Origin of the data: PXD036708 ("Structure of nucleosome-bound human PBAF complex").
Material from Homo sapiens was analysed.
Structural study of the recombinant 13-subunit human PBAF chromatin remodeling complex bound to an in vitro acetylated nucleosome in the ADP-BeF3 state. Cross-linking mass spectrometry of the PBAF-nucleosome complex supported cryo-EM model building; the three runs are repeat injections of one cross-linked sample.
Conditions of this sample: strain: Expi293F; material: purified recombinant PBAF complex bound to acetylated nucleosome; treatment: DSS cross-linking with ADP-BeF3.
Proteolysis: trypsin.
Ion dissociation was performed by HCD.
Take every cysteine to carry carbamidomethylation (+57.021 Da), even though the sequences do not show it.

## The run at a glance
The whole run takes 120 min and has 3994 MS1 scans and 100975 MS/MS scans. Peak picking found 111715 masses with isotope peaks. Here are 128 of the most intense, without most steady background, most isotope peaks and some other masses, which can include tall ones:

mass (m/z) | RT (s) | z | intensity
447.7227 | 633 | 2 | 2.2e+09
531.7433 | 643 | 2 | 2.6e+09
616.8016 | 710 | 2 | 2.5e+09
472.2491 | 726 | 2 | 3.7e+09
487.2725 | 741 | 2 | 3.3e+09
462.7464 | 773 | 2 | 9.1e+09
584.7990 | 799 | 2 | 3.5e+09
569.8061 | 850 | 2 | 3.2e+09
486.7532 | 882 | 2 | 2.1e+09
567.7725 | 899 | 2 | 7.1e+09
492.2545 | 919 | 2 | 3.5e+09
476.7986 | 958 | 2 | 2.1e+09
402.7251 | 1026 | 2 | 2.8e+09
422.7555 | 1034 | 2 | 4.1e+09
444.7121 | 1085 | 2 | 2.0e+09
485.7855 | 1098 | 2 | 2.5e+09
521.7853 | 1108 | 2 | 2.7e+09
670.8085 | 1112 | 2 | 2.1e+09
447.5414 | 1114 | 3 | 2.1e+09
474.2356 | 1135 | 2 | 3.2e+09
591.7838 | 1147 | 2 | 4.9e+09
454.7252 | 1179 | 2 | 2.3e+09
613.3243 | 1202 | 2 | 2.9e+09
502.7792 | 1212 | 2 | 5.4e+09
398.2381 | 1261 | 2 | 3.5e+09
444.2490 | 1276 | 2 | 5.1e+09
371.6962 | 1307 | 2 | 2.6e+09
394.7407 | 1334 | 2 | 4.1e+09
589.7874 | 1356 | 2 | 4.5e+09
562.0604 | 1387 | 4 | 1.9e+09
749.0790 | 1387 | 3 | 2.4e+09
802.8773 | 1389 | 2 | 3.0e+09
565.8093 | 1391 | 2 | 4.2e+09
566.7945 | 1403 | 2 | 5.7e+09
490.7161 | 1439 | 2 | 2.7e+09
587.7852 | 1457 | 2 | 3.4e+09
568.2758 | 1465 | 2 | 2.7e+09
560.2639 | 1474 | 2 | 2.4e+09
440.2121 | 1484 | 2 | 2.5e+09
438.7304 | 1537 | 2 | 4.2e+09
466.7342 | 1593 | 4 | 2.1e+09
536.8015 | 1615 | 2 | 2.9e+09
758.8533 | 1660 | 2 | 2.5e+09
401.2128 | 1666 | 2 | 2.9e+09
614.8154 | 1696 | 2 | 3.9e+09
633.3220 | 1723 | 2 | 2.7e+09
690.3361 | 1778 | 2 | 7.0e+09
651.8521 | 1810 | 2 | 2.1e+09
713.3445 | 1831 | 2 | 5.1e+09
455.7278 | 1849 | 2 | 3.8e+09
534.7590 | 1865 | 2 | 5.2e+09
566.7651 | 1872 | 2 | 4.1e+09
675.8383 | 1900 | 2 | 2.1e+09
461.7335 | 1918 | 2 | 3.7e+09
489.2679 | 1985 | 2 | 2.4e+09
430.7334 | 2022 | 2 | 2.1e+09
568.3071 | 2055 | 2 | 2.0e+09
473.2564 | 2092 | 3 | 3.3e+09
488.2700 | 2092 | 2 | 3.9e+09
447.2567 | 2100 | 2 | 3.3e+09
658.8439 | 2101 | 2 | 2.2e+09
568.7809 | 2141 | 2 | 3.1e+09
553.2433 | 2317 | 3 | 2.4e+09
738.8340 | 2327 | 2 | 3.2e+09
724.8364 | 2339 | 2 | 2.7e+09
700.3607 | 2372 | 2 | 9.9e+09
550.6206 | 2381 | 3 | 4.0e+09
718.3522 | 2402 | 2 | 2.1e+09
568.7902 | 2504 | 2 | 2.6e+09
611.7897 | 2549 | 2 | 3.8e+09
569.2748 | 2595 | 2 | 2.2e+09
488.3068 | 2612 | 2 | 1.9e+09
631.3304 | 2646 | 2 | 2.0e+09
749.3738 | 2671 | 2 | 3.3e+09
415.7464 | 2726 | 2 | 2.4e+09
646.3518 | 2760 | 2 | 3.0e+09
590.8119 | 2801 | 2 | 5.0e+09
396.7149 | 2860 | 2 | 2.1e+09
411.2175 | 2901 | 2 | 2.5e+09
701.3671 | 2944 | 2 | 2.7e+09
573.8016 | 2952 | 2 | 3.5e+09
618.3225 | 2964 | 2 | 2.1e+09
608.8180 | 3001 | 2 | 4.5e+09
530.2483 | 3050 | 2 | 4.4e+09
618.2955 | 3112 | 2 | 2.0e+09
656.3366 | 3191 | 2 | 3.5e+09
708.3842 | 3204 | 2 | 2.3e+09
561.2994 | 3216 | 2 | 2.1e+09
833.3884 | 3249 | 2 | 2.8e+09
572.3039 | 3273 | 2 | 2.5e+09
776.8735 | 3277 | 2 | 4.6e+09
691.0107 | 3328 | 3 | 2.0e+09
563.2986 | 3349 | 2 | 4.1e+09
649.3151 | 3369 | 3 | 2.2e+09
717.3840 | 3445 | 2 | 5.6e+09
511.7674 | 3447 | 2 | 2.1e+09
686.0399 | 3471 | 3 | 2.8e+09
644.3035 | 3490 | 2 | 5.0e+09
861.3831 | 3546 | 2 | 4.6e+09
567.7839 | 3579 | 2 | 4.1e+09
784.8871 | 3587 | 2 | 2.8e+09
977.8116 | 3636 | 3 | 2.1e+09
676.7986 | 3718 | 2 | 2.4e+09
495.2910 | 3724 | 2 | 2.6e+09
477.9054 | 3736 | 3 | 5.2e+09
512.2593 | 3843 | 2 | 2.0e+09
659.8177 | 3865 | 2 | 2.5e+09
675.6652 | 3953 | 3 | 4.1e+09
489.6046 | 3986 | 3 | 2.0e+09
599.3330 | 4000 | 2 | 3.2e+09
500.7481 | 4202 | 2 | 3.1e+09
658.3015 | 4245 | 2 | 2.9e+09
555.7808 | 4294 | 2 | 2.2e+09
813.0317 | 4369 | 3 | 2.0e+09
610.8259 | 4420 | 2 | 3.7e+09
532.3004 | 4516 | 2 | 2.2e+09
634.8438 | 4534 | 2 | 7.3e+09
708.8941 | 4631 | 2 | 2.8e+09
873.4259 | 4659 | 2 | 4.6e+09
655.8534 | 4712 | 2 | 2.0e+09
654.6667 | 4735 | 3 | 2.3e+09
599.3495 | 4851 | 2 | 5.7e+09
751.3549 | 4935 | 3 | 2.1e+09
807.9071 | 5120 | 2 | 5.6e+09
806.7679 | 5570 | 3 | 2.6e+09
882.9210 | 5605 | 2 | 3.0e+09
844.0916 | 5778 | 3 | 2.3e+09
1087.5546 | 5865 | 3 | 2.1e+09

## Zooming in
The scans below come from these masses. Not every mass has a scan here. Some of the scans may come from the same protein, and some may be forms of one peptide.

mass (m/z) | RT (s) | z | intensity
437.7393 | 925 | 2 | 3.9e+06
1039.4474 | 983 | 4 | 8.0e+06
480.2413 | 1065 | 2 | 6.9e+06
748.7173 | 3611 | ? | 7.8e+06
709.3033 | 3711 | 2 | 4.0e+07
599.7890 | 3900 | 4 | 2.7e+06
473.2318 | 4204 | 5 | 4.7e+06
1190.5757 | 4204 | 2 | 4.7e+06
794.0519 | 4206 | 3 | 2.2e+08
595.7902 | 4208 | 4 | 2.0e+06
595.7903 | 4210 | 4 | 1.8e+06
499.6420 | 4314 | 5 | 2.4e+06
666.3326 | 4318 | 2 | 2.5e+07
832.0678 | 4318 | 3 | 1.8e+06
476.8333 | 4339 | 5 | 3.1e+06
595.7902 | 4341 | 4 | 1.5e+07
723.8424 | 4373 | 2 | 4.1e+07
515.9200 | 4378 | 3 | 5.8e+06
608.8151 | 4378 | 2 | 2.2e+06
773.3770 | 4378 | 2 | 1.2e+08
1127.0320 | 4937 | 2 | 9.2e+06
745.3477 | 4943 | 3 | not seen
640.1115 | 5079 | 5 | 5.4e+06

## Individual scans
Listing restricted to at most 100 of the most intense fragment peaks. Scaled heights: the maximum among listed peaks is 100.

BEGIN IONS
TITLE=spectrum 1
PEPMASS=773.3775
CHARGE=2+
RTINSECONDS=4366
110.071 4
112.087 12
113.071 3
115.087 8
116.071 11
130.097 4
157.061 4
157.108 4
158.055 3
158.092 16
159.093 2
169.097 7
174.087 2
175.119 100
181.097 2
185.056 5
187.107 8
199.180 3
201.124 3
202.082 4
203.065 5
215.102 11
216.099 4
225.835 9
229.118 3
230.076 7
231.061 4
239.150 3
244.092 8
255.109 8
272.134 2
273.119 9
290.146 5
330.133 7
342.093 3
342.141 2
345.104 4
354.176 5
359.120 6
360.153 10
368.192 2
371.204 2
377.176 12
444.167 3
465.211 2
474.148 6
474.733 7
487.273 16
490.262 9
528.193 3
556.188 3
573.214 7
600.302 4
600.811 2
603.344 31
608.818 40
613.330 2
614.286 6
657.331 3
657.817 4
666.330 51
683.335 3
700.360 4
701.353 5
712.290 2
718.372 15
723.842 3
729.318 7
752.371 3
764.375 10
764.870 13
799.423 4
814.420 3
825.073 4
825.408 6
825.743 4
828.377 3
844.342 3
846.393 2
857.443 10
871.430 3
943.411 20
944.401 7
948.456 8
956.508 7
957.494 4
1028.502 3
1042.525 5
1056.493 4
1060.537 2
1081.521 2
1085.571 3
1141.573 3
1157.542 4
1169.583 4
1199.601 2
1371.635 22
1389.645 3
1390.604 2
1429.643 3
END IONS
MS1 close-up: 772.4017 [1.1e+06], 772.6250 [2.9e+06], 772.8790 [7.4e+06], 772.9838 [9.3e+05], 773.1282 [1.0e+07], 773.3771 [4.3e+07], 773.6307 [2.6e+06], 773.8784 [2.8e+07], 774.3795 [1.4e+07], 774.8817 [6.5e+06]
Candidate peptides:
1) VDDNEVRDLISDR [high]
Peak assignments: 175.119 y1, 666.330 y11^2+, 608.818 y10^2+, 603.344 y5, 1371.635 b12, 943.411 b8, 158.092 y1-NH3, 487.273 y8^2+, 718.372 y6, 764.870 parent-NH3^2+, 112.087 R-NH3 immonium, 377.176 y3, 215.102 b2, 360.153 y3-NH3, 764.375 parent-H2O^2+, 857.443 y7-NH3, 490.262 y4, 273.119 y2-NH3, 187.107 a2, 244.092 int(NE), 330.133 b3, 956.508 y8-NH3, 230.076 int(DN), 573.214 b5, 474.148 int(DDNE), 359.120 int(DNE), 185.056 int(SD-H2O), 290.146 y2, 203.065 int(SD), 701.353 y6-NH3, 1056.493 b9, 1169.583 b10, 700.360 y6-H2O, 216.099 int(NE-CO), 231.061 int(DD), 157.108 y1-H2O, 657.817 y11-NH3^2+, 600.302 y10-NH3^2+, 202.082 int(DN-CO), 345.104 int(DDN), 828.377 b7, 229.118 int(EV), 556.188 b5-NH3, 444.167 b4, 723.842 y12^2+, 201.124 int(IS), 1085.571 y9-NH3, 1028.502 a9, 657.331 y11-H2O^2+, 1429.643 y12-NH3, 1199.601 y10-NH3, 371.204 int(VRD), 272.134 y2-H2O

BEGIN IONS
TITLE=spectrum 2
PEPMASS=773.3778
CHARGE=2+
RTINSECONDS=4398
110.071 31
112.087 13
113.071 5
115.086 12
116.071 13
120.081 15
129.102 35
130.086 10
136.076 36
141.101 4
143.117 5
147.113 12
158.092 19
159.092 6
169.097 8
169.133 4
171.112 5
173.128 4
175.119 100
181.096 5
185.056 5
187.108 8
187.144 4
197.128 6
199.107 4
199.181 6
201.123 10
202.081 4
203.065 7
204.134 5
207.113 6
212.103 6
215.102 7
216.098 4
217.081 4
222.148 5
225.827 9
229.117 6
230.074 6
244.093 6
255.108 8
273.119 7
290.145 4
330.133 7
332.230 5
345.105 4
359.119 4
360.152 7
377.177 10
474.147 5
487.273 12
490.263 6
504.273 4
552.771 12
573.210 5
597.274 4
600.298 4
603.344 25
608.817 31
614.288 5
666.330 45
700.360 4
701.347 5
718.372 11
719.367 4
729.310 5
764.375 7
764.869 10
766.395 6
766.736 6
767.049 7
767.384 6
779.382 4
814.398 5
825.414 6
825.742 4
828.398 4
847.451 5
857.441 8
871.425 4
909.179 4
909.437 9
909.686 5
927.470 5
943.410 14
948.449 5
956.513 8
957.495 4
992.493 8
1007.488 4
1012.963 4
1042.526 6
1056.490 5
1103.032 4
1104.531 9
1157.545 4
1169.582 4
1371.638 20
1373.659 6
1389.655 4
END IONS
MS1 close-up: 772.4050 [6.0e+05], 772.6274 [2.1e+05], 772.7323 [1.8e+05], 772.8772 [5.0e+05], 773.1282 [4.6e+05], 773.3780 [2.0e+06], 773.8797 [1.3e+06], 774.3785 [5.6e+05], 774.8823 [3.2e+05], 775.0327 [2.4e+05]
Same precursor as scan 1. Recurring here: scan 1's y2, y3, y4, y5, y6, y8^2+, y10^2+ and y11^2+.
Candidate peptides:
1) VDDNEVRDLISDR [high]
Peak assignments: 175.119 y1, 666.330 y11^2+, 608.817 y10^2+, 603.344 y5, 1371.638 b12, 158.092 y1-NH3, 943.410 b8, 112.087 R-NH3 immonium, 487.273 y8^2+, 718.372 y6, 201.123 int(IS), 377.177 y3, 764.869 parent-NH3^2+, 187.108 a2, 857.441 y7-NH3, 956.513 y8-NH3, 330.133 b3, 215.102 b2, 360.152 y3-NH3, 273.119 y2-NH3, 764.375 parent-H2O^2+, 203.065 int(SD), 229.117 int(EV), 490.263 y4, 244.093 int(NE), 573.210 b5, 185.056 int(SD-H2O), 701.347 y6-NH3, 474.147 int(DDNE), 1056.490 b9, 345.105 int(DDN), 173.128 int(IS-CO), 700.360 y6-H2O, 359.119 int(DNE), 1169.582 b10, 216.098 int(NE-CO), 600.298 y10-NH3^2+, 290.145 y2

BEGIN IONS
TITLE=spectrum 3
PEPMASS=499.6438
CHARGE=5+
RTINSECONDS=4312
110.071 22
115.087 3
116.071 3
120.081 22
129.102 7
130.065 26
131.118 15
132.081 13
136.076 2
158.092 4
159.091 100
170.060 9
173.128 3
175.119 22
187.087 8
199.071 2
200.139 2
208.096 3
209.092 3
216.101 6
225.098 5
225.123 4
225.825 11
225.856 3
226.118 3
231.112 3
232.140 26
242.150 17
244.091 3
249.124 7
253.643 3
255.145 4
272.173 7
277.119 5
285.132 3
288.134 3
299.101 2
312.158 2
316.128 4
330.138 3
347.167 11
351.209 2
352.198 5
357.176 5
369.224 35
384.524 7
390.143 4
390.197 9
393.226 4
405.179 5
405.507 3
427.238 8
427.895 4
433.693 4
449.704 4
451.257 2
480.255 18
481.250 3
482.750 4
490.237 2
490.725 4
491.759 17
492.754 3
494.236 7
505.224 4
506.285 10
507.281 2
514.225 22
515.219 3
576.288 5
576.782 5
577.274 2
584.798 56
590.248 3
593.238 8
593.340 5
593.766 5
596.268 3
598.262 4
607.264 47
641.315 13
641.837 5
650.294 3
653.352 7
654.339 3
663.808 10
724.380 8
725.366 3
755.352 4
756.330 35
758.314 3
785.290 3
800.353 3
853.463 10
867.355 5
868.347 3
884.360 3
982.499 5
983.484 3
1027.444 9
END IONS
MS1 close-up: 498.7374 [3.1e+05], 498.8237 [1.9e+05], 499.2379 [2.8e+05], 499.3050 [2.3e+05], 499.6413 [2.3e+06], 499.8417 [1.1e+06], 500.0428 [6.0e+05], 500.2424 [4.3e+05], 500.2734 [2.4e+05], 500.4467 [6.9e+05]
Candidate peptides:
1) NKSHEGTSGEWIWESLFHPPR [high]
Peak assignments: 159.091 W immonium, 584.798 y9^2+, 607.264 b11^2+, 369.224 y3, 175.119 y1, 110.071 H immonium, 514.225 b10^2+, 120.081 F immonium, 491.759 y8^2+, 853.463 y7, 663.808 b12^2+, 506.285 y4, 390.197 y9^3+, 1027.444 b10, 427.238 y7^2+, 272.173 y2, 653.352 y5, 225.098 int(SH), 352.198 y3-NH3, 576.288 y9-NH3^2+, 405.179 b11^3+, 982.499 y8, 316.128 int(EW), 427.895 y10^3+, 598.262 b11-H2O^2+, 482.750 y8-H2O^2+, 255.145 y2-NH3, 158.092 y1-NH3, 505.224 b10-H2O^2+, 449.704 b9^2+, 288.134 int(EW-CO), 253.643 y4^2+, 285.132 int(FH), 226.118 b2-NH3, 725.366 y11-H2O^2+

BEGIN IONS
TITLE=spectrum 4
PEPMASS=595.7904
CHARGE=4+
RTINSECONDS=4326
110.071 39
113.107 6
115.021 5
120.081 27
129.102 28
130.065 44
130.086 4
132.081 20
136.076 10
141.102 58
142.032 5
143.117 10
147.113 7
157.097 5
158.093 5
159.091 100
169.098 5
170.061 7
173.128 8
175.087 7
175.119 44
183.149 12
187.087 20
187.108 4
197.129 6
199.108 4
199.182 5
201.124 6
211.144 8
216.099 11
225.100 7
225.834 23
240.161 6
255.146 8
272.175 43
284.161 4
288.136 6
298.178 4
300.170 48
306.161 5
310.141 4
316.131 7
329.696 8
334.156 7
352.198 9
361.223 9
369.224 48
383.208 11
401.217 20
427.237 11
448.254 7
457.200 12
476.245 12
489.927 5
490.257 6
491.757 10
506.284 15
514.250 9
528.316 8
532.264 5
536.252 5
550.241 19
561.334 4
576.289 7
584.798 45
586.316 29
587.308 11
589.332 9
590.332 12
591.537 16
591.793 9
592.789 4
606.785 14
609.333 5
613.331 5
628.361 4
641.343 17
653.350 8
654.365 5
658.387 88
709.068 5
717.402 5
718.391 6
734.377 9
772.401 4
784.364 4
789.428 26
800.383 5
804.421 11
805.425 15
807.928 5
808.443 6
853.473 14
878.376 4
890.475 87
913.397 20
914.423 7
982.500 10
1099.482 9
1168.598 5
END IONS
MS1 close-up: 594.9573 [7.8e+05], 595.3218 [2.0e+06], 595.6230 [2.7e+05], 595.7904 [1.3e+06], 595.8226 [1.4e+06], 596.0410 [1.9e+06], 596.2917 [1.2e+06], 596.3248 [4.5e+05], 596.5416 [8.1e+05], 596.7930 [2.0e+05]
Compared with scan 3, this peptide measures about 114.05 Da lighter. Shared peaks include scan 3's y3, y4, y5, y7, y7^2+, y8, y8^2+ and y9^2+. Shifted by that mass, divided by the ion's charge: scan 3's b10 to 913.397 (b9 here), b10^2+ to 457.200 (b9^2+ here), b11^2+ to 550.241 (b10^2+ here), b12^2+ to 606.785 (b11^2+ here).
Candidate peptides:
1) KSHEGTSGEWIWESLFHPPR [high]
Peak assignments: 159.091 W immonium, 369.224 y3, 584.798 y9^2+, 175.119 y1, 272.175 y2, 110.071 H immonium, 120.081 F immonium, 913.397 b9, 550.241 b10^2+, 641.343 y10^2+, 591.537 parent-NH3^4+, 506.284 y4, 853.473 y7, 606.785 b11^2+, 457.200 b9^2+, 427.237 y7^2+, 982.500 y8, 491.757 y8^2+, 1099.482 b10, 352.198 y3-NH3, 734.377 y11^2+, 255.146 y2-NH3, 653.350 y5, 576.289 y9-NH3^2+, 490.257 y11^3+ M+1, 489.927 y11^3+, 158.093 y1-NH3, 1168.598 y9, 199.108 b2-NH3, 784.364 b8

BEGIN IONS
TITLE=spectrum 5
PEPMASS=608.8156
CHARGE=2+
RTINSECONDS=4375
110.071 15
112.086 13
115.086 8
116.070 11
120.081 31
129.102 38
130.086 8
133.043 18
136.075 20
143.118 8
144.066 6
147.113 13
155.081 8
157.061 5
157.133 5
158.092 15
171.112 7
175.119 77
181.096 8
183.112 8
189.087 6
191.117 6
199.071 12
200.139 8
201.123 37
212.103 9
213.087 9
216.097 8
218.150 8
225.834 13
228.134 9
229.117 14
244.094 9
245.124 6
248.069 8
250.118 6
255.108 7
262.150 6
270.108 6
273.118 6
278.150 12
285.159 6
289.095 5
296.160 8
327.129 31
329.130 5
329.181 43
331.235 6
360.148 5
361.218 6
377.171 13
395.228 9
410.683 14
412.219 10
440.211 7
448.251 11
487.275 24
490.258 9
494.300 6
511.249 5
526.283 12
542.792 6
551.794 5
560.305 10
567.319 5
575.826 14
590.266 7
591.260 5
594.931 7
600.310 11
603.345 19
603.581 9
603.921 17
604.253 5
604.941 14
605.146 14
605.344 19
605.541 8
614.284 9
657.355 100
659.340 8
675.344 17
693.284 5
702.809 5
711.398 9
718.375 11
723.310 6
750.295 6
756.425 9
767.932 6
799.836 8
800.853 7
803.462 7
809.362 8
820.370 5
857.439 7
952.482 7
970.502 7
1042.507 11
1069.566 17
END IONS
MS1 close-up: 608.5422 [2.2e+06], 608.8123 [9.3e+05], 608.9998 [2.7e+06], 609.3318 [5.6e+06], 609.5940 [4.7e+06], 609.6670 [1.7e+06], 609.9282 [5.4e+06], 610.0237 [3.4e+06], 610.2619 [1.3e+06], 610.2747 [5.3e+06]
Against scan 1, this peptide measures about 329.12 Da lighter. The two peak together, so the shorter may have broken off the longer in the ion source. The peaks in common include that scan's y1, y3, y4, y5, y6 and y8^2+. Moved by the same mass: that scan's b5 to 244.094 (b2 here), b8 to 614.284 (b5 here), b12 to 1042.507 (b9 here).
Candidate peptides:
1) NEVRDLISDR [high]
Peak assignments: 175.119 y1, 487.275 y8^2+, 603.345 y5, 158.092 y1-NH3, 377.171 y3, 112.086 R-NH3 immonium, 600.310 parent-NH3^2+, 718.375 y6, 1042.507 b9, 412.219 b7-NH3^2+, 244.094 b2, 614.284 b5, 490.258 y4, 216.097 a2, 857.439 y7-NH3, 542.792 y9-H2O^2+, 273.118 y2-NH3, 551.794 y9^2+, 360.148 y3-NH3

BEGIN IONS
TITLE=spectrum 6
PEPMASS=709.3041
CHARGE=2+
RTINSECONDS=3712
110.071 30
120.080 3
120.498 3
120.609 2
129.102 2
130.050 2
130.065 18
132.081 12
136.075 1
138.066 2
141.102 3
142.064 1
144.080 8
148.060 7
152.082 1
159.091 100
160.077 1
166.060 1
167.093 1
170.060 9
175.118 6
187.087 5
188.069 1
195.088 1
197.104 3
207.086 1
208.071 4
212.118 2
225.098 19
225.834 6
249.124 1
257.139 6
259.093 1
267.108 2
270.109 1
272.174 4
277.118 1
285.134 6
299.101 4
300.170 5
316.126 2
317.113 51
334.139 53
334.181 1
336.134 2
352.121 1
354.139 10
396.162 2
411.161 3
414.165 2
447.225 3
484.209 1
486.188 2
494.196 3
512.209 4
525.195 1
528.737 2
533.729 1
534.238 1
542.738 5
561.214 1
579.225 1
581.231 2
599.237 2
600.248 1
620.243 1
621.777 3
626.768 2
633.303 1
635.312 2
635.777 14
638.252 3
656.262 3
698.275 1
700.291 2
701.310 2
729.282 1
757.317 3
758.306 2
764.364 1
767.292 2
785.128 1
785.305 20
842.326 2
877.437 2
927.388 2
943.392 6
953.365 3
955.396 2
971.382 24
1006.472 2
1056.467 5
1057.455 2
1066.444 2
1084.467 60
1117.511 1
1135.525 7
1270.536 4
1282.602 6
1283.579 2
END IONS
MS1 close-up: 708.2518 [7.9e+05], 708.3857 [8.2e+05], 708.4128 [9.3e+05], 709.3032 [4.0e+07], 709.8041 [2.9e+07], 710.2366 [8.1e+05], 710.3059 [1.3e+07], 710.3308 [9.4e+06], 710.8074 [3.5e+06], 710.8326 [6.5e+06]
Candidate peptides:
1) SHEGTSGEWIWE [high]
Peak assignments: 159.091 W immonium, 1084.467 b10, 334.139 y2, 110.071 H immonium, 971.382 b9, 785.305 b8, 225.098 b2, 635.777 b11^2+, 354.139 b3, 148.060 y1, 943.392 a9, 542.738 b10^2+, 300.170 int(WI), 1056.467 a10, 272.174 int(WI-CO), 512.209 b5, 1270.536 b11, 447.225 y3, 197.104 a2, 656.262 b7, 411.161 b4, 494.196 b5-H2O, 638.252 b7-H2O, 953.365 b9-H2O, 599.237 b6, 767.292 b8-H2O, 626.768 b11-H2O^2+, 700.291 parent-H2O^2+, 130.050 y1-H2O, 267.108 int(HE), 316.126 y2-H2O, 581.231 b6-H2O, 207.086 b2-H2O, 633.303 y4, 533.729 b10-H2O^2+

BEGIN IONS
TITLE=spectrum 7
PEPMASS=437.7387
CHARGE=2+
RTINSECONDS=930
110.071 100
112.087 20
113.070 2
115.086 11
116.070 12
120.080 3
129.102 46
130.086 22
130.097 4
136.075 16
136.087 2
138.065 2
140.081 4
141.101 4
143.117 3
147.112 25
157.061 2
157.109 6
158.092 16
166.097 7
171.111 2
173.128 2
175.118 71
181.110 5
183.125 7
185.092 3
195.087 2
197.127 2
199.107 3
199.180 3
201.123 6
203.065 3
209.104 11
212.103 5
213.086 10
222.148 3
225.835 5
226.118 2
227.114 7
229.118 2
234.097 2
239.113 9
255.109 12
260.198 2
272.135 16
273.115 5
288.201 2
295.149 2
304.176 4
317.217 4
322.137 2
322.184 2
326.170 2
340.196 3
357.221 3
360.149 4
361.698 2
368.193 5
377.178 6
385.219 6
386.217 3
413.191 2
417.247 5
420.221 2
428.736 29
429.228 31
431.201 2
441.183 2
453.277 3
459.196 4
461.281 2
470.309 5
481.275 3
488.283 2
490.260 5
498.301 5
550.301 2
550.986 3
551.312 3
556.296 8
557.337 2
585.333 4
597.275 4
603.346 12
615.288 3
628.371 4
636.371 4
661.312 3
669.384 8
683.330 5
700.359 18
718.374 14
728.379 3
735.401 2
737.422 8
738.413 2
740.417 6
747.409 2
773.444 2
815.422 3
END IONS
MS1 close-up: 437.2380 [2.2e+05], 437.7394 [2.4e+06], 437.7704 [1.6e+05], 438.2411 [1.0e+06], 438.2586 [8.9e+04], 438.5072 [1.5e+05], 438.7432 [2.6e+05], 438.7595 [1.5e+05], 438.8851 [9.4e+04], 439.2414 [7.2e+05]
Against scan 5, the neutral mass is about 342.15 Da lighter. Shared peaks include scan 5's y1, y3, y4, y5 and y6. Moved by the same mass: scan 5's b5 to 272.135 (b2 here), b9 to 700.359 (b6 here).
Candidate peptides:
1) RDLISDR [high]
Peak assignments: 175.118 y1, 429.228 parent-NH3^2+, 428.736 parent-H2O^2+, 112.087 R-NH3 immonium, 700.359 b6, 158.092 y1-NH3, 272.135 b2, 718.374 y6, 255.109 b2-NH3, 603.346 y5, 385.219 b3, 377.178 y3, 157.109 y1-H2O, 683.330 b6-NH3, 470.309 a4, 498.301 b4, 368.193 b3-NH3, 490.260 y4, 273.115 y2-NH3, 585.333 b5, 360.149 y3-NH3, 357.221 a3, 481.275 b4-NH3, 557.337 a5

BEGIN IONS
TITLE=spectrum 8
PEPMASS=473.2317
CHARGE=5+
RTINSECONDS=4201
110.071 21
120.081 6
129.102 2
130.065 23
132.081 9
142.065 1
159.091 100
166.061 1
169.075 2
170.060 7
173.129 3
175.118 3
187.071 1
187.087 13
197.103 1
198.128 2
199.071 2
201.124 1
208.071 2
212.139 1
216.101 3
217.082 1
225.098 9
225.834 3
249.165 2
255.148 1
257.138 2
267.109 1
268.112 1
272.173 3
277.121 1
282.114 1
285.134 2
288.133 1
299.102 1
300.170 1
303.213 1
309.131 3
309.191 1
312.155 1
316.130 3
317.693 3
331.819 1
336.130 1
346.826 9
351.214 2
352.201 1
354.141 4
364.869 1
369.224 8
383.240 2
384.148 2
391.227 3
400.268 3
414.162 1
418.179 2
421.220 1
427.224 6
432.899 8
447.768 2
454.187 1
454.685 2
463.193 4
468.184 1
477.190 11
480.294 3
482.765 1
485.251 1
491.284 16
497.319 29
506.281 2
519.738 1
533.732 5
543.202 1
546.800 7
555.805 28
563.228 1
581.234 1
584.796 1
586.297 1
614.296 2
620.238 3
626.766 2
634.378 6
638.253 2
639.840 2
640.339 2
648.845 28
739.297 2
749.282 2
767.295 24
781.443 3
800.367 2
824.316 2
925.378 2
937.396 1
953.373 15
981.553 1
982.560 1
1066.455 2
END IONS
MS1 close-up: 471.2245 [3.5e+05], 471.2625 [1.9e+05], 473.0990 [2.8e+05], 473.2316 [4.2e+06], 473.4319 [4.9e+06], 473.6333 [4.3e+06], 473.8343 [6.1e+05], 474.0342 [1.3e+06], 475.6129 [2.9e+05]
Candidate peptides:
1) SHEGT(-18.01)SGEWIWESLFHPPRK [low]
2) SHEGTS(-18.01)GEWIWESLFHPPRK [very low]
3) SHE(-18.01)GTSGEWIWESLFHPPRK [very low]
Localization is not certain.
Peak assignments (best match): 159.091 W immonium, 497.319 y4, 648.845 y10^2+, 555.805 y9^2+, 767.295 b8, 110.071 H immonium, 491.284 y8^2+, 953.373 b9, 477.190 b9^2+, 225.098 b2, 432.899 y10^3+, 546.800 y9-H2O^2+, 634.378 y5, 120.081 F immonium, 533.732 b10^2+, 354.141 b3, 781.443 y6, 316.130 int(EW), 480.294 y4-NH3, 317.693 y5^2+, 272.173 int(WI-CO), 400.268 y3, 173.129 int(SL-CO), 391.227 y6^2+, 620.238 b7-H2O, 640.339 y10-H2O^2+ M+1, 749.282 b8-H2O, 638.253 b7, 285.134 int(FH), 739.297 a8, 199.071 int(ES-H2O), 383.240 y3-NH3, 351.214 int(PPR), 639.840 y10-H2O^2+, 129.102 y1-H2O, 1066.455 b10, 384.148 b8^2+, 925.378 a9, 447.768 y7^2+, 626.766 b11^2+, 249.165 y4^2+, 257.138 int(FH-CO), 982.560 y8 M+1, 981.553 y8, 468.184 b9-H2O^2+, 201.124 int(SL), 217.082 int(ES), 288.133 int(EW-CO), 187.071 int(EG), 267.109 int(HE), 303.213 y2, 336.130 b3-H2O, 282.114 b6-H2O^2+, 485.251 int(SLFH), 300.170 int(WI), 581.234 b6, 197.103 a2

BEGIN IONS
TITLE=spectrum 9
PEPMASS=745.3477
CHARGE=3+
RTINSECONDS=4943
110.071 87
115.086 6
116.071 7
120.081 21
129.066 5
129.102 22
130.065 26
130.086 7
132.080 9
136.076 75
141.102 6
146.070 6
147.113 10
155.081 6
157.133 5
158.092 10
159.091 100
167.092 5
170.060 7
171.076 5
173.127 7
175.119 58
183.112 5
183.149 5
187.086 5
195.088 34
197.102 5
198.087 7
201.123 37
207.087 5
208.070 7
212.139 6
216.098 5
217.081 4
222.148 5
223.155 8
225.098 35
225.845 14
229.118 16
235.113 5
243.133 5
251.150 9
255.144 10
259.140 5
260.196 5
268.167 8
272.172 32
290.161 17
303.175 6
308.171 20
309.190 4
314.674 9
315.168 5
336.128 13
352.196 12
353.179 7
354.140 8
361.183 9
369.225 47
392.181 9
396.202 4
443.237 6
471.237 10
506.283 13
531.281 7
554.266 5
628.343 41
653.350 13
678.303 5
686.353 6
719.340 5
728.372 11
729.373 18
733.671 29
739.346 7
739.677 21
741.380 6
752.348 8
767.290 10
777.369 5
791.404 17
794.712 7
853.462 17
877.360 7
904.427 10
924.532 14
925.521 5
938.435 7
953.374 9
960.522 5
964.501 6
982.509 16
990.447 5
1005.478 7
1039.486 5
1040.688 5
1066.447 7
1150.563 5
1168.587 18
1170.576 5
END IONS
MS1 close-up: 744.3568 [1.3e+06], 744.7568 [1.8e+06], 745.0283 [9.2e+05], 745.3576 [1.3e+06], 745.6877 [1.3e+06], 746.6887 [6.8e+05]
Candidate peptides:
1) SHEGT(-18.01)SGEWIWESLFHPPR [very low]
2) SHEGTS(-18.01)GEWIWESLFHPPR [very low]
3) SHEGTSGE(-18.01)WIWESLFHPPR [very low]
4) SHE(-18.01)GTSGEWIWESLFHPPR [very low]
Localization is not certain.
Peak assignments (best match): 159.091 W immonium, 110.071 H immonium, 175.119 y1, 369.225 y3, 201.123 int(SL), 225.098 b2, 272.172 y2, 739.677 parent-NH3^3+, 120.081 F immonium, 1168.587 y9, 853.462 y7, 982.509 y8, 506.283 y4, 336.128 b3-H2O, 653.350 y5, 352.196 y3-NH3, 158.092 y1-NH3, 767.290 b8, 255.144 y2-NH3, 953.374 b9, 354.140 b3, 173.127 int(SL-CO), 739.346 parent-H2O^3+, 1005.478 y17^2+, 964.501 y8-H2O, 171.076 int(T(-18.01)S), 207.087 b2-H2O, 197.102 a2, 183.112 int(SL-H2O), 217.081 int(ES)

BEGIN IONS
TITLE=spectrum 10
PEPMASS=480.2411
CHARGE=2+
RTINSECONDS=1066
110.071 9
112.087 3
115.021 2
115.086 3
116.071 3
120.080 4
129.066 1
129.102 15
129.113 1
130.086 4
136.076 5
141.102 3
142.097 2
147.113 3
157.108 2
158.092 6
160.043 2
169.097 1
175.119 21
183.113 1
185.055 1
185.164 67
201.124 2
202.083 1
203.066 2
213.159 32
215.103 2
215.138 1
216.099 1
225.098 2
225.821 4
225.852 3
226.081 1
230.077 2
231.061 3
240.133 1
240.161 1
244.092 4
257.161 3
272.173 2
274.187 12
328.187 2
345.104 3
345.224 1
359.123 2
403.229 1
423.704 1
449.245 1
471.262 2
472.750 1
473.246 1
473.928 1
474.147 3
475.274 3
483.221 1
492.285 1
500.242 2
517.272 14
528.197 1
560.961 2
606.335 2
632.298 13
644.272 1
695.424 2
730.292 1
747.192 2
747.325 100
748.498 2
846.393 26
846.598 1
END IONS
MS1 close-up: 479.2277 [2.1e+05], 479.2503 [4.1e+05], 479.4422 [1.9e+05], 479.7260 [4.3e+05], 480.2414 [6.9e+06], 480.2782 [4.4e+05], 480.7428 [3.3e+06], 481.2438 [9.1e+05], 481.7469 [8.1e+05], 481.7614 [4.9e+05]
Candidate peptides:
1) IVDDNEVR [high]
Peak assignments: 747.325 y6, 185.164 a2, 213.159 b2, 846.393 y7, 175.119 y1, 517.272 y4, 632.298 y5, 274.187 y2, 158.092 y1-NH3, 244.092 int(NE), 257.161 y2-NH3, 345.104 int(DDN), 231.061 int(DD), 474.147 int(DDNE), 112.087 R-NH3 immonium, 230.077 int(DN), 328.187 b3, 157.108 y1-H2O, 500.242 y4-NH3, 203.066 int(DD-CO), 215.103 int(VD), 403.229 y3, 730.292 y6-NH3, 216.099 int(NE-CO), 129.113 R immonium, 423.704 y7^2+, 226.081 int(NE-H2O), 202.083 int(DN-CO)

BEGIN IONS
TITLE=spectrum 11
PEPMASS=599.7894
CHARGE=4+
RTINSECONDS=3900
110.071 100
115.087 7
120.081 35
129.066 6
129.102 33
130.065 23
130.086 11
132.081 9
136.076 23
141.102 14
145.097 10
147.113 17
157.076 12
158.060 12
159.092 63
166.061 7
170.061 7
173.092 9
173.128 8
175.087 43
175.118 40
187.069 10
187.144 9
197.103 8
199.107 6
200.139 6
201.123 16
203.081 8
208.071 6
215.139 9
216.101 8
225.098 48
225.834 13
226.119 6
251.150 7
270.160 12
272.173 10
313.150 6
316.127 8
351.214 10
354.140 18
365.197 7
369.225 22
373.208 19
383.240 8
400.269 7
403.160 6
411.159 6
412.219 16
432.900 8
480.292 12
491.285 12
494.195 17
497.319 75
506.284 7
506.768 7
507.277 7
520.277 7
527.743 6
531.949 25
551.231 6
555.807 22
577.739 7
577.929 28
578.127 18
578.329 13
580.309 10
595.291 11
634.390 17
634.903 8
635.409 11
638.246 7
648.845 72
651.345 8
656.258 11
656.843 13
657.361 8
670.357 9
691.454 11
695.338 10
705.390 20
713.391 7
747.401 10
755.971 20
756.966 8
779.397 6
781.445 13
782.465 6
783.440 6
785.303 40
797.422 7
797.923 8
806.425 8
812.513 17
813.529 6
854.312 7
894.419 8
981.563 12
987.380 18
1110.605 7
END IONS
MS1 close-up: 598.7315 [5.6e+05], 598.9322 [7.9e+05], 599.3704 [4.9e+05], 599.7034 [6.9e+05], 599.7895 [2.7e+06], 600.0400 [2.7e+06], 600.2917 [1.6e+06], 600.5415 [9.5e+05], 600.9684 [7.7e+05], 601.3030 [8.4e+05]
Compared with scan 6, the neutral mass is about 978.53 Da heavier. Recurring here: scan 6's b2, b3, b4, b7 and b8.
Candidate peptides:
1) SHEGTSGEW(+15.99)IWESLFHPPRK [fairly high]
Peak assignments: 110.071 H immonium, 497.319 y4, 648.845 y10^2+, 159.092 W immonium, 225.098 b2, 785.303 b8, 120.081 F immonium, 129.102 y1-H2O, 555.807 y9^2+, 705.390 y11^2+, 987.380 b9, 354.140 b3, 147.113 y1, 494.195 b9^2+, 201.123 int(SL), 781.445 y6, 491.285 y8^2+, 480.292 y4-NH3, 981.563 y8, 595.291 parent-H2O^4+, 130.086 y1-NH3, 656.258 b7, 351.214 int(PPR), 187.069 int(EG), 432.900 y10^3+, 173.128 int(SL-CO), 316.127 int(WE), 806.425 y12^2+, 197.103 a2, 797.923 y12-H2O^2+ M+1, 383.240 y3-NH3, 1110.605 y9, 797.422 y12-H2O^2+, 400.269 y3, 411.159 b4, 403.160 int(WES)

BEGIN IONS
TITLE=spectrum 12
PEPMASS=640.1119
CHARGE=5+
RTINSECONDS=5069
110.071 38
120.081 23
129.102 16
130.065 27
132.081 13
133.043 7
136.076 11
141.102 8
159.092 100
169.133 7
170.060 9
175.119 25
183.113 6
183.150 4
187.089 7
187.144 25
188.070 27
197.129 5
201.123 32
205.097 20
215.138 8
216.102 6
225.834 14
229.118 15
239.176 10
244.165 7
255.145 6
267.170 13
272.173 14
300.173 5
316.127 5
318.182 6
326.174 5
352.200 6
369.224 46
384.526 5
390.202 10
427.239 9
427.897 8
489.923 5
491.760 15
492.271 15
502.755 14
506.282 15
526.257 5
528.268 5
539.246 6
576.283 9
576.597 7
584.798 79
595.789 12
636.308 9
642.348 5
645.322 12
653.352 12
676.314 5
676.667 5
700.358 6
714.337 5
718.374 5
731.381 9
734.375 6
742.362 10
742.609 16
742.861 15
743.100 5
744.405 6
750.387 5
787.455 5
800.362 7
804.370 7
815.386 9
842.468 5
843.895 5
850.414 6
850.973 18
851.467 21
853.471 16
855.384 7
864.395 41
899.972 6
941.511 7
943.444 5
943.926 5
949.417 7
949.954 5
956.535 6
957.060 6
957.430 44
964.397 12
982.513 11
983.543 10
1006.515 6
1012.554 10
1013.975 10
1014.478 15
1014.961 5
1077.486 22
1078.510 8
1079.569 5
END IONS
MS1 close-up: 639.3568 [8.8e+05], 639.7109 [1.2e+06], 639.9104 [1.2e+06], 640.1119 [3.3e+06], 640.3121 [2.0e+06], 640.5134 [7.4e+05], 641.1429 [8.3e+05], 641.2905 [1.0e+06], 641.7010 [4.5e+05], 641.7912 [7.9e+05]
Candidate peptides:
1) DLISDRN(+0.98)KSHEGTSGEWIWESLFHPPR with an M+2 precursor [fairly high]
Peak assignments: 159.092 W immonium, 584.798 y9^2+, 369.224 y3, 957.430 b17^2+, 864.395 b16^2+, 110.071 H immonium, 201.123 a2, 175.119 y1, 120.081 F immonium, 853.471 y7, 491.760 y8^2+, 506.282 y4, 229.118 b2, 1014.478 y17^2+, 272.173 y2, 653.352 y5, 982.513 y8, 1013.975 b18^2+, 390.202 y9^3+, 815.386 b7, 427.239 y7^2+, 636.308 parent-NH3^5+, 576.283 y9-NH3^2+, 427.897 y10^3+, 576.597 b16^3+, 855.384 b16-H2O^2+, 352.200 y3-NH3, 734.375 y11^2+, 700.358 b6, 255.145 y2-NH3, 676.314 b18^3+, 300.173 int(WI), 526.257 b5-H2O, 949.954 y16^2+, 316.127 int(EW), 489.923 y11^3+, 676.667 y17^3+

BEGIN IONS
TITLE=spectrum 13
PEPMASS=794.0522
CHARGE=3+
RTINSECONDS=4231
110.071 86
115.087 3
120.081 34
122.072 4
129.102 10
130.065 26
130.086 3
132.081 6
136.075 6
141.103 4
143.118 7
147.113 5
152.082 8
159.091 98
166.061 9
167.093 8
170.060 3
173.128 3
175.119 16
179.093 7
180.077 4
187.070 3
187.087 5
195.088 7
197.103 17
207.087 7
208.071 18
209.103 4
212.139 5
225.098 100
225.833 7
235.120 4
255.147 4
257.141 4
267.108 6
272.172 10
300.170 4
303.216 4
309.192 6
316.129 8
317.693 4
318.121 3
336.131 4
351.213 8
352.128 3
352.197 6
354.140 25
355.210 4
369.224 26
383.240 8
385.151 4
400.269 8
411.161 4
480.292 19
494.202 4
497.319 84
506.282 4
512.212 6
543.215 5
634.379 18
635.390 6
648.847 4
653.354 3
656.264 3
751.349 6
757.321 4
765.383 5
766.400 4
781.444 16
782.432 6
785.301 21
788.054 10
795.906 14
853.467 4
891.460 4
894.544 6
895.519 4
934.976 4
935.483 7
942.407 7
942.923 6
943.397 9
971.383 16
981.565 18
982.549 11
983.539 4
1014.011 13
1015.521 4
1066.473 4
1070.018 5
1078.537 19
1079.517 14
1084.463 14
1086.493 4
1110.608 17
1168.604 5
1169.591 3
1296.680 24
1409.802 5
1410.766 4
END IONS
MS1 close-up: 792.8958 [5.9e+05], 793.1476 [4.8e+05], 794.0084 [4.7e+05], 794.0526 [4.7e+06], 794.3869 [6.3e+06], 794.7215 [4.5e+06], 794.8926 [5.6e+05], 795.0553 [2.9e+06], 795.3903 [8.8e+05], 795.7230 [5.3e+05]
Against scan 11, this peptide measures about 15.99 Da lighter. Shared peaks include scan 11's b8, y1, y3, y4, y6, y8, y9 and y10^2+. Shifted by that mass: that scan's b9 to 971.383.
Candidate peptides:
1) SHEGTSGEWIWESLFHPPRK [high]
Peak assignments: 225.098 b2, 159.091 W immonium, 110.071 H immonium, 497.319 y4, 120.081 F immonium, 354.140 b3, 1296.680 y10, 785.301 b8, 1078.537 y18^2+, 480.292 y4-NH3, 634.379 y5, 981.565 y8, 1110.608 y9, 197.103 a2, 971.383 b9, 781.444 y6, 1084.463 b10, 1014.011 y17^2+, 788.054 parent-H2O^3+, 129.102 y1-H2O, 400.269 y3, 383.240 y3-NH3, 316.129 int(EW), 351.213 int(PPR), 935.483 y15^2+ M+1, 942.407 b16^2+, 207.087 b2-H2O, 267.108 int(HE), 894.544 y7, 512.212 b5, 147.113 y1, 1070.018 y18-NH3^2+, 303.216 y2, 411.161 b4, 235.120 int(HP), 934.976 y15^2+, 317.693 y5^2+, 336.131 b3-H2O, 494.202 b5-H2O, 300.170 int(WI), 1066.473 b10-H2O, 891.460 y14^2+, 648.847 y10^2+, 656.264 b7, 130.086 y1-NH3, 187.070 int(EG)

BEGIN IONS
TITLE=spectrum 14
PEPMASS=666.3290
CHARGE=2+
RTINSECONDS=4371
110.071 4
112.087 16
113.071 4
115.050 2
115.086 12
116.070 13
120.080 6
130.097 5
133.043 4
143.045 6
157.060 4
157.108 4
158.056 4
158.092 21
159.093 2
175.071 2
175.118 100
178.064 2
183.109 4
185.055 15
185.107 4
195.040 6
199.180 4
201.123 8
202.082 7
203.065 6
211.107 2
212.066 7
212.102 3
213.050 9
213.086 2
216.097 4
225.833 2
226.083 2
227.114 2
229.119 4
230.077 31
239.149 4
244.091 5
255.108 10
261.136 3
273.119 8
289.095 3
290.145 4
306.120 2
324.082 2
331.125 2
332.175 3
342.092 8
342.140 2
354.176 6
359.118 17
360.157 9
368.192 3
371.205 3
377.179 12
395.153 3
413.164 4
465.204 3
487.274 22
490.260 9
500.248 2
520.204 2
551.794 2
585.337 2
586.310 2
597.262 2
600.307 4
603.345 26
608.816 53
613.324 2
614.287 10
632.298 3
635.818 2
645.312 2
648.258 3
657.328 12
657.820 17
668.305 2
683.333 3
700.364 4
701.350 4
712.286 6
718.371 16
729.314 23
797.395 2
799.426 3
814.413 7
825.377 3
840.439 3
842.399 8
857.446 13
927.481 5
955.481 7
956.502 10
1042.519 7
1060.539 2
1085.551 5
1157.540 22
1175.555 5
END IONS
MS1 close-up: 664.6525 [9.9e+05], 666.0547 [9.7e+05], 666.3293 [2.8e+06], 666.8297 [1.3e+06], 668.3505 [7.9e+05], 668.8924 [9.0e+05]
Against scan 5, this peptide measures about 115.03 Da heavier. The peaks in common include that scan's y1, y3, y4, y5, y6, y8^2+ and y9^2+. Moved by the same mass: scan 5's b2 to 359.118 (b3 here), b5 to 729.314 (b6 here), b9 to 1157.540 (b10 here).
Candidate peptides:
1) DNEVRDLISDR [high]
Peak assignments: 175.118 y1, 608.816 y10^2+, 230.077 b2, 603.345 y5, 729.314 b6, 1157.540 b10, 487.274 y8^2+, 158.092 y1-NH3, 359.118 b3, 657.820 parent-NH3^2+, 112.087 R-NH3 immonium, 718.371 y6, 185.055 int(SD-H2O), 857.446 y7-NH3, 657.328 parent-H2O^2+, 377.179 y3, 614.287 b5, 490.260 y4, 213.050 b2-NH3, 201.123 int(IS), 342.092 b3-NH3, 273.119 y2-NH3, 842.399 b7, 202.082 a2, 1042.519 b9, 955.481 b8, 212.066 b2-H2O, 203.065 int(SD), 712.286 b6-NH3, 1085.551 y9-NH3, 244.091 int(NE), 927.481 a8, 290.145 y2, 701.350 y6-NH3, 700.364 y6-H2O, 157.108 y1-H2O, 229.119 int(EV), 216.097 int(NE-CO), 600.307 y10-NH3^2+, 825.377 b7-NH3, 371.205 int(VRD), 597.262 b5-NH3, 175.071 int(SD-CO), 585.337 y5-H2O, 211.107 int(EV-H2O), 331.125 a3, 226.083 int(NE-H2O), 551.794 y9^2+, 500.248 int(EVRD)

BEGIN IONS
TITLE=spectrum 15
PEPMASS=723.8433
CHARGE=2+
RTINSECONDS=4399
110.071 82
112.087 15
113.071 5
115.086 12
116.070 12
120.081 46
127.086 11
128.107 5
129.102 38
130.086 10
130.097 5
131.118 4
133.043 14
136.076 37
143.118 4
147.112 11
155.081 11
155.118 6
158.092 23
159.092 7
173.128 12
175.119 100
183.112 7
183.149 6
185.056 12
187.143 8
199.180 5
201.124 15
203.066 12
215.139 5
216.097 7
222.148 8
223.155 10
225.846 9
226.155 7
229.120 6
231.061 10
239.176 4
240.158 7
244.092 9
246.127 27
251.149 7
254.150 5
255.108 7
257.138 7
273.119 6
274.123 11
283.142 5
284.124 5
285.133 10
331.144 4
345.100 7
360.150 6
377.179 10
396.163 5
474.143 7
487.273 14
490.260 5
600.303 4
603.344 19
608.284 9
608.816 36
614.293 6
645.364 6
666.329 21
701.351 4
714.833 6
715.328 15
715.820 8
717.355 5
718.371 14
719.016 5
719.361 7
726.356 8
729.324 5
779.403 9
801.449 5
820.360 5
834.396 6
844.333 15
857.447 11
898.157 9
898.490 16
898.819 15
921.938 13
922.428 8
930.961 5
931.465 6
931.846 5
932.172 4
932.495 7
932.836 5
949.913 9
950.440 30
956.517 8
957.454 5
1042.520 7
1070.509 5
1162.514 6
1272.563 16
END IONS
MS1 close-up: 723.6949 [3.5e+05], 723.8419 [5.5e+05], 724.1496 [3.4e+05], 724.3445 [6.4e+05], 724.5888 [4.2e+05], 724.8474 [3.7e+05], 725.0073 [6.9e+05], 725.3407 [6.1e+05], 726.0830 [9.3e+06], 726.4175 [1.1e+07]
Compared with scan 1, this peptide measures about 99.07 Da lighter. Recurring here: that scan's y1, y3, y4, y5, y6, y8^2+, y10^2+ and y11^2+. Shifted by that mass: that scan's b3 to 231.061 (b2 here), b4 to 345.100 (b3 here), b5 to 474.143 (b4 here), b8 to 844.333 (b7 here), b10 to 1070.509 (b9 here).
Candidate peptides:
1) DDNEVRDLISDR [high]
Peak assignments: 175.119 y1, 608.816 y10^2+, 158.092 y1-NH3, 666.329 y11^2+, 603.344 y5, 1272.563 b11, 715.328 parent-NH3^2+, 112.087 R-NH3 immonium, 844.333 b7, 487.273 y8^2+, 718.371 y6, 203.066 a2, 857.447 y7-NH3, 231.061 b2, 377.179 y3, 956.517 y8-NH3, 1042.520 a9, 345.100 b3, 474.143 b4, 714.833 parent-H2O^2+, 273.119 y2-NH3, 360.150 y3-NH3, 1070.509 b9, 490.260 y4, 701.351 y6-NH3, 600.303 y10-NH3^2+

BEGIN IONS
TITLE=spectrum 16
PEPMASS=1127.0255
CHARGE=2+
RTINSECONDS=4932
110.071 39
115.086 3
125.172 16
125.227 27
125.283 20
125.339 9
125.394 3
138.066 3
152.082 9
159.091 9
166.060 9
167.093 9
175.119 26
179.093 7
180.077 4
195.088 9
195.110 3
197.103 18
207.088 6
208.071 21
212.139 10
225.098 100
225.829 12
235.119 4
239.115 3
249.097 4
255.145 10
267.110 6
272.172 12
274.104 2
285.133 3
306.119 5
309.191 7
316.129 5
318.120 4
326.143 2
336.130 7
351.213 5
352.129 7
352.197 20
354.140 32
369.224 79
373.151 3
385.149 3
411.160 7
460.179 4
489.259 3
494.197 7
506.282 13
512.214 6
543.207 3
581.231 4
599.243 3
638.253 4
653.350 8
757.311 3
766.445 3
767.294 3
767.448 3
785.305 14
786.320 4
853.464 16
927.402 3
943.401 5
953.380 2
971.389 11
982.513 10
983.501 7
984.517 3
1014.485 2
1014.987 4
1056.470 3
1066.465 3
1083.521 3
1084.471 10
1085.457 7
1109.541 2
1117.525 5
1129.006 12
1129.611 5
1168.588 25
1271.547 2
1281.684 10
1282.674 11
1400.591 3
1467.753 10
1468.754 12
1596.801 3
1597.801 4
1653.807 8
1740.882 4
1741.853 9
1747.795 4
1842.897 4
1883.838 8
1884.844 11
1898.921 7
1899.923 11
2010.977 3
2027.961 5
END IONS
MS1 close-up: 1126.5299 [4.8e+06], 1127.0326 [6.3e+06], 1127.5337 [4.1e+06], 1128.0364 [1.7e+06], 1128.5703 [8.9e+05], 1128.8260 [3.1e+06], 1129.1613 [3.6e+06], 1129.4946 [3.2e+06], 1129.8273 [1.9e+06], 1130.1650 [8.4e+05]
Candidate peptides:
1) SHEGTSGEWIWESLFHPPR with an M+1 precursor [high]
Peak assignments: 225.098 b2, 369.224 y3, 110.071 H immonium, 354.140 b3, 175.119 y1, 1168.588 y9, 352.197 y3-NH3, 197.103 a2, 853.464 y7, 785.305 b8, 506.282 y4, 1468.754 y11 M+1, 272.172 y2, 1899.923 y16 M+1, 971.389 b9, 1884.844 b16 M+1, 1084.471 b10, 1281.684 y10, 982.513 y8, 1467.753 y11, 255.145 y2-NH3, 159.091 W immonium, 1883.838 b16, 653.350 y5, 1653.807 y13, 411.160 b4, 494.197 b5-H2O, 336.130 b3-H2O, 1898.921 y16, 267.110 int(HE), 207.088 b2-H2O, 512.214 b5, 2027.961 y17, 316.129 int(EW), 351.213 y3-H2O, 1117.525 parent-H2O^2+, 249.097 int(HE-H2O), 235.119 int(HP), 581.231 b6-H2O, 638.253 b7-H2O, 1597.801 y12 M+1, 1014.987 y17^2+ M+1, 460.179 int(SGEW), 373.151 int(GEW), 767.294 b8-H2O, 1056.470 a10, 1066.465 b10-H2O, 1596.801 y12, 285.133 int(FH), 757.311 a8, 599.243 b6, 489.259 y4-NH3, 767.448 y6 M+1, 766.445 y6, 239.115 int(HE-CO), 274.104 int(SGE), 953.380 b9-H2O, 326.143 a3, 1014.485 y17^2+

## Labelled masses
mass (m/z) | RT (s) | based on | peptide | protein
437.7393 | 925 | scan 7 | RDLISDR | ARID2
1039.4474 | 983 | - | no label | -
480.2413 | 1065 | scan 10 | IVDDNEVR | ARID2
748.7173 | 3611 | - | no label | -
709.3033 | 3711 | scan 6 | SHEGTSGEWIWE | ARID2
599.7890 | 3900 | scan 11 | SHEGTSGEW(+15.99)IWESLFHPPRK | ARID2
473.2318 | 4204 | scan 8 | SHEGT(-18.01)SGEWIWESLFHPPRK (site uncertain) | ARID2
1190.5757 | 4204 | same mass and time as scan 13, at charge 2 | SHEGTSGEWIWESLFHPPRK | ARID2
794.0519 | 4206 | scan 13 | SHEGTSGEWIWESLFHPPRK | ARID2
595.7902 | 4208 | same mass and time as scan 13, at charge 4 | SHEGTSGEWIWESLFHPPRK | ARID2
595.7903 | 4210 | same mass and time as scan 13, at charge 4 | SHEGTSGEWIWESLFHPPRK | ARID2
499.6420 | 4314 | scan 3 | NKSHEGTSGEWIWESLFHPPR | ARID2
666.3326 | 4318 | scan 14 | DNEVRDLISDR | ARID2
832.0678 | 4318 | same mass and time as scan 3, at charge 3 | NKSHEGTSGEWIWESLFHPPR | ARID2
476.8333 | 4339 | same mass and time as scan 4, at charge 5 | KSHEGTSGEWIWESLFHPPR | ARID2
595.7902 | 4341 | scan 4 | KSHEGTSGEWIWESLFHPPR | ARID2
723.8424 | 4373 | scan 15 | DDNEVRDLISDR | ARID2
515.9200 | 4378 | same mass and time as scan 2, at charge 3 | VDDNEVRDLISDR | ARID2
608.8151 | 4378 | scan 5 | NEVRDLISDR | ARID2
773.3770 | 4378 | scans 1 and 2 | VDDNEVRDLISDR | ARID2
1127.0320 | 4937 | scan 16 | SHEGTSGEWIWESLFHPPR with an M+1 precursor | ARID2
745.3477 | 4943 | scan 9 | SHEGT(-18.01)SGEWIWESLFHPPR (site uncertain) | ARID2
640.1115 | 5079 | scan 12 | DLISDRN(+0.98)KSHEGTSGEWIWESLFHPPR with an M+2 precursor | ARID2

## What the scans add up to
- Scans 1, 2, 3, 4, 5, 6, 7, 8, 9, 10, 11, 12, 13, 14, 15 and 16: 12 peptides of AT-rich interactive domain-containing protein 2 (ARID2, Q68CP9). These scans cover residues 240-275 of its 1835 residues.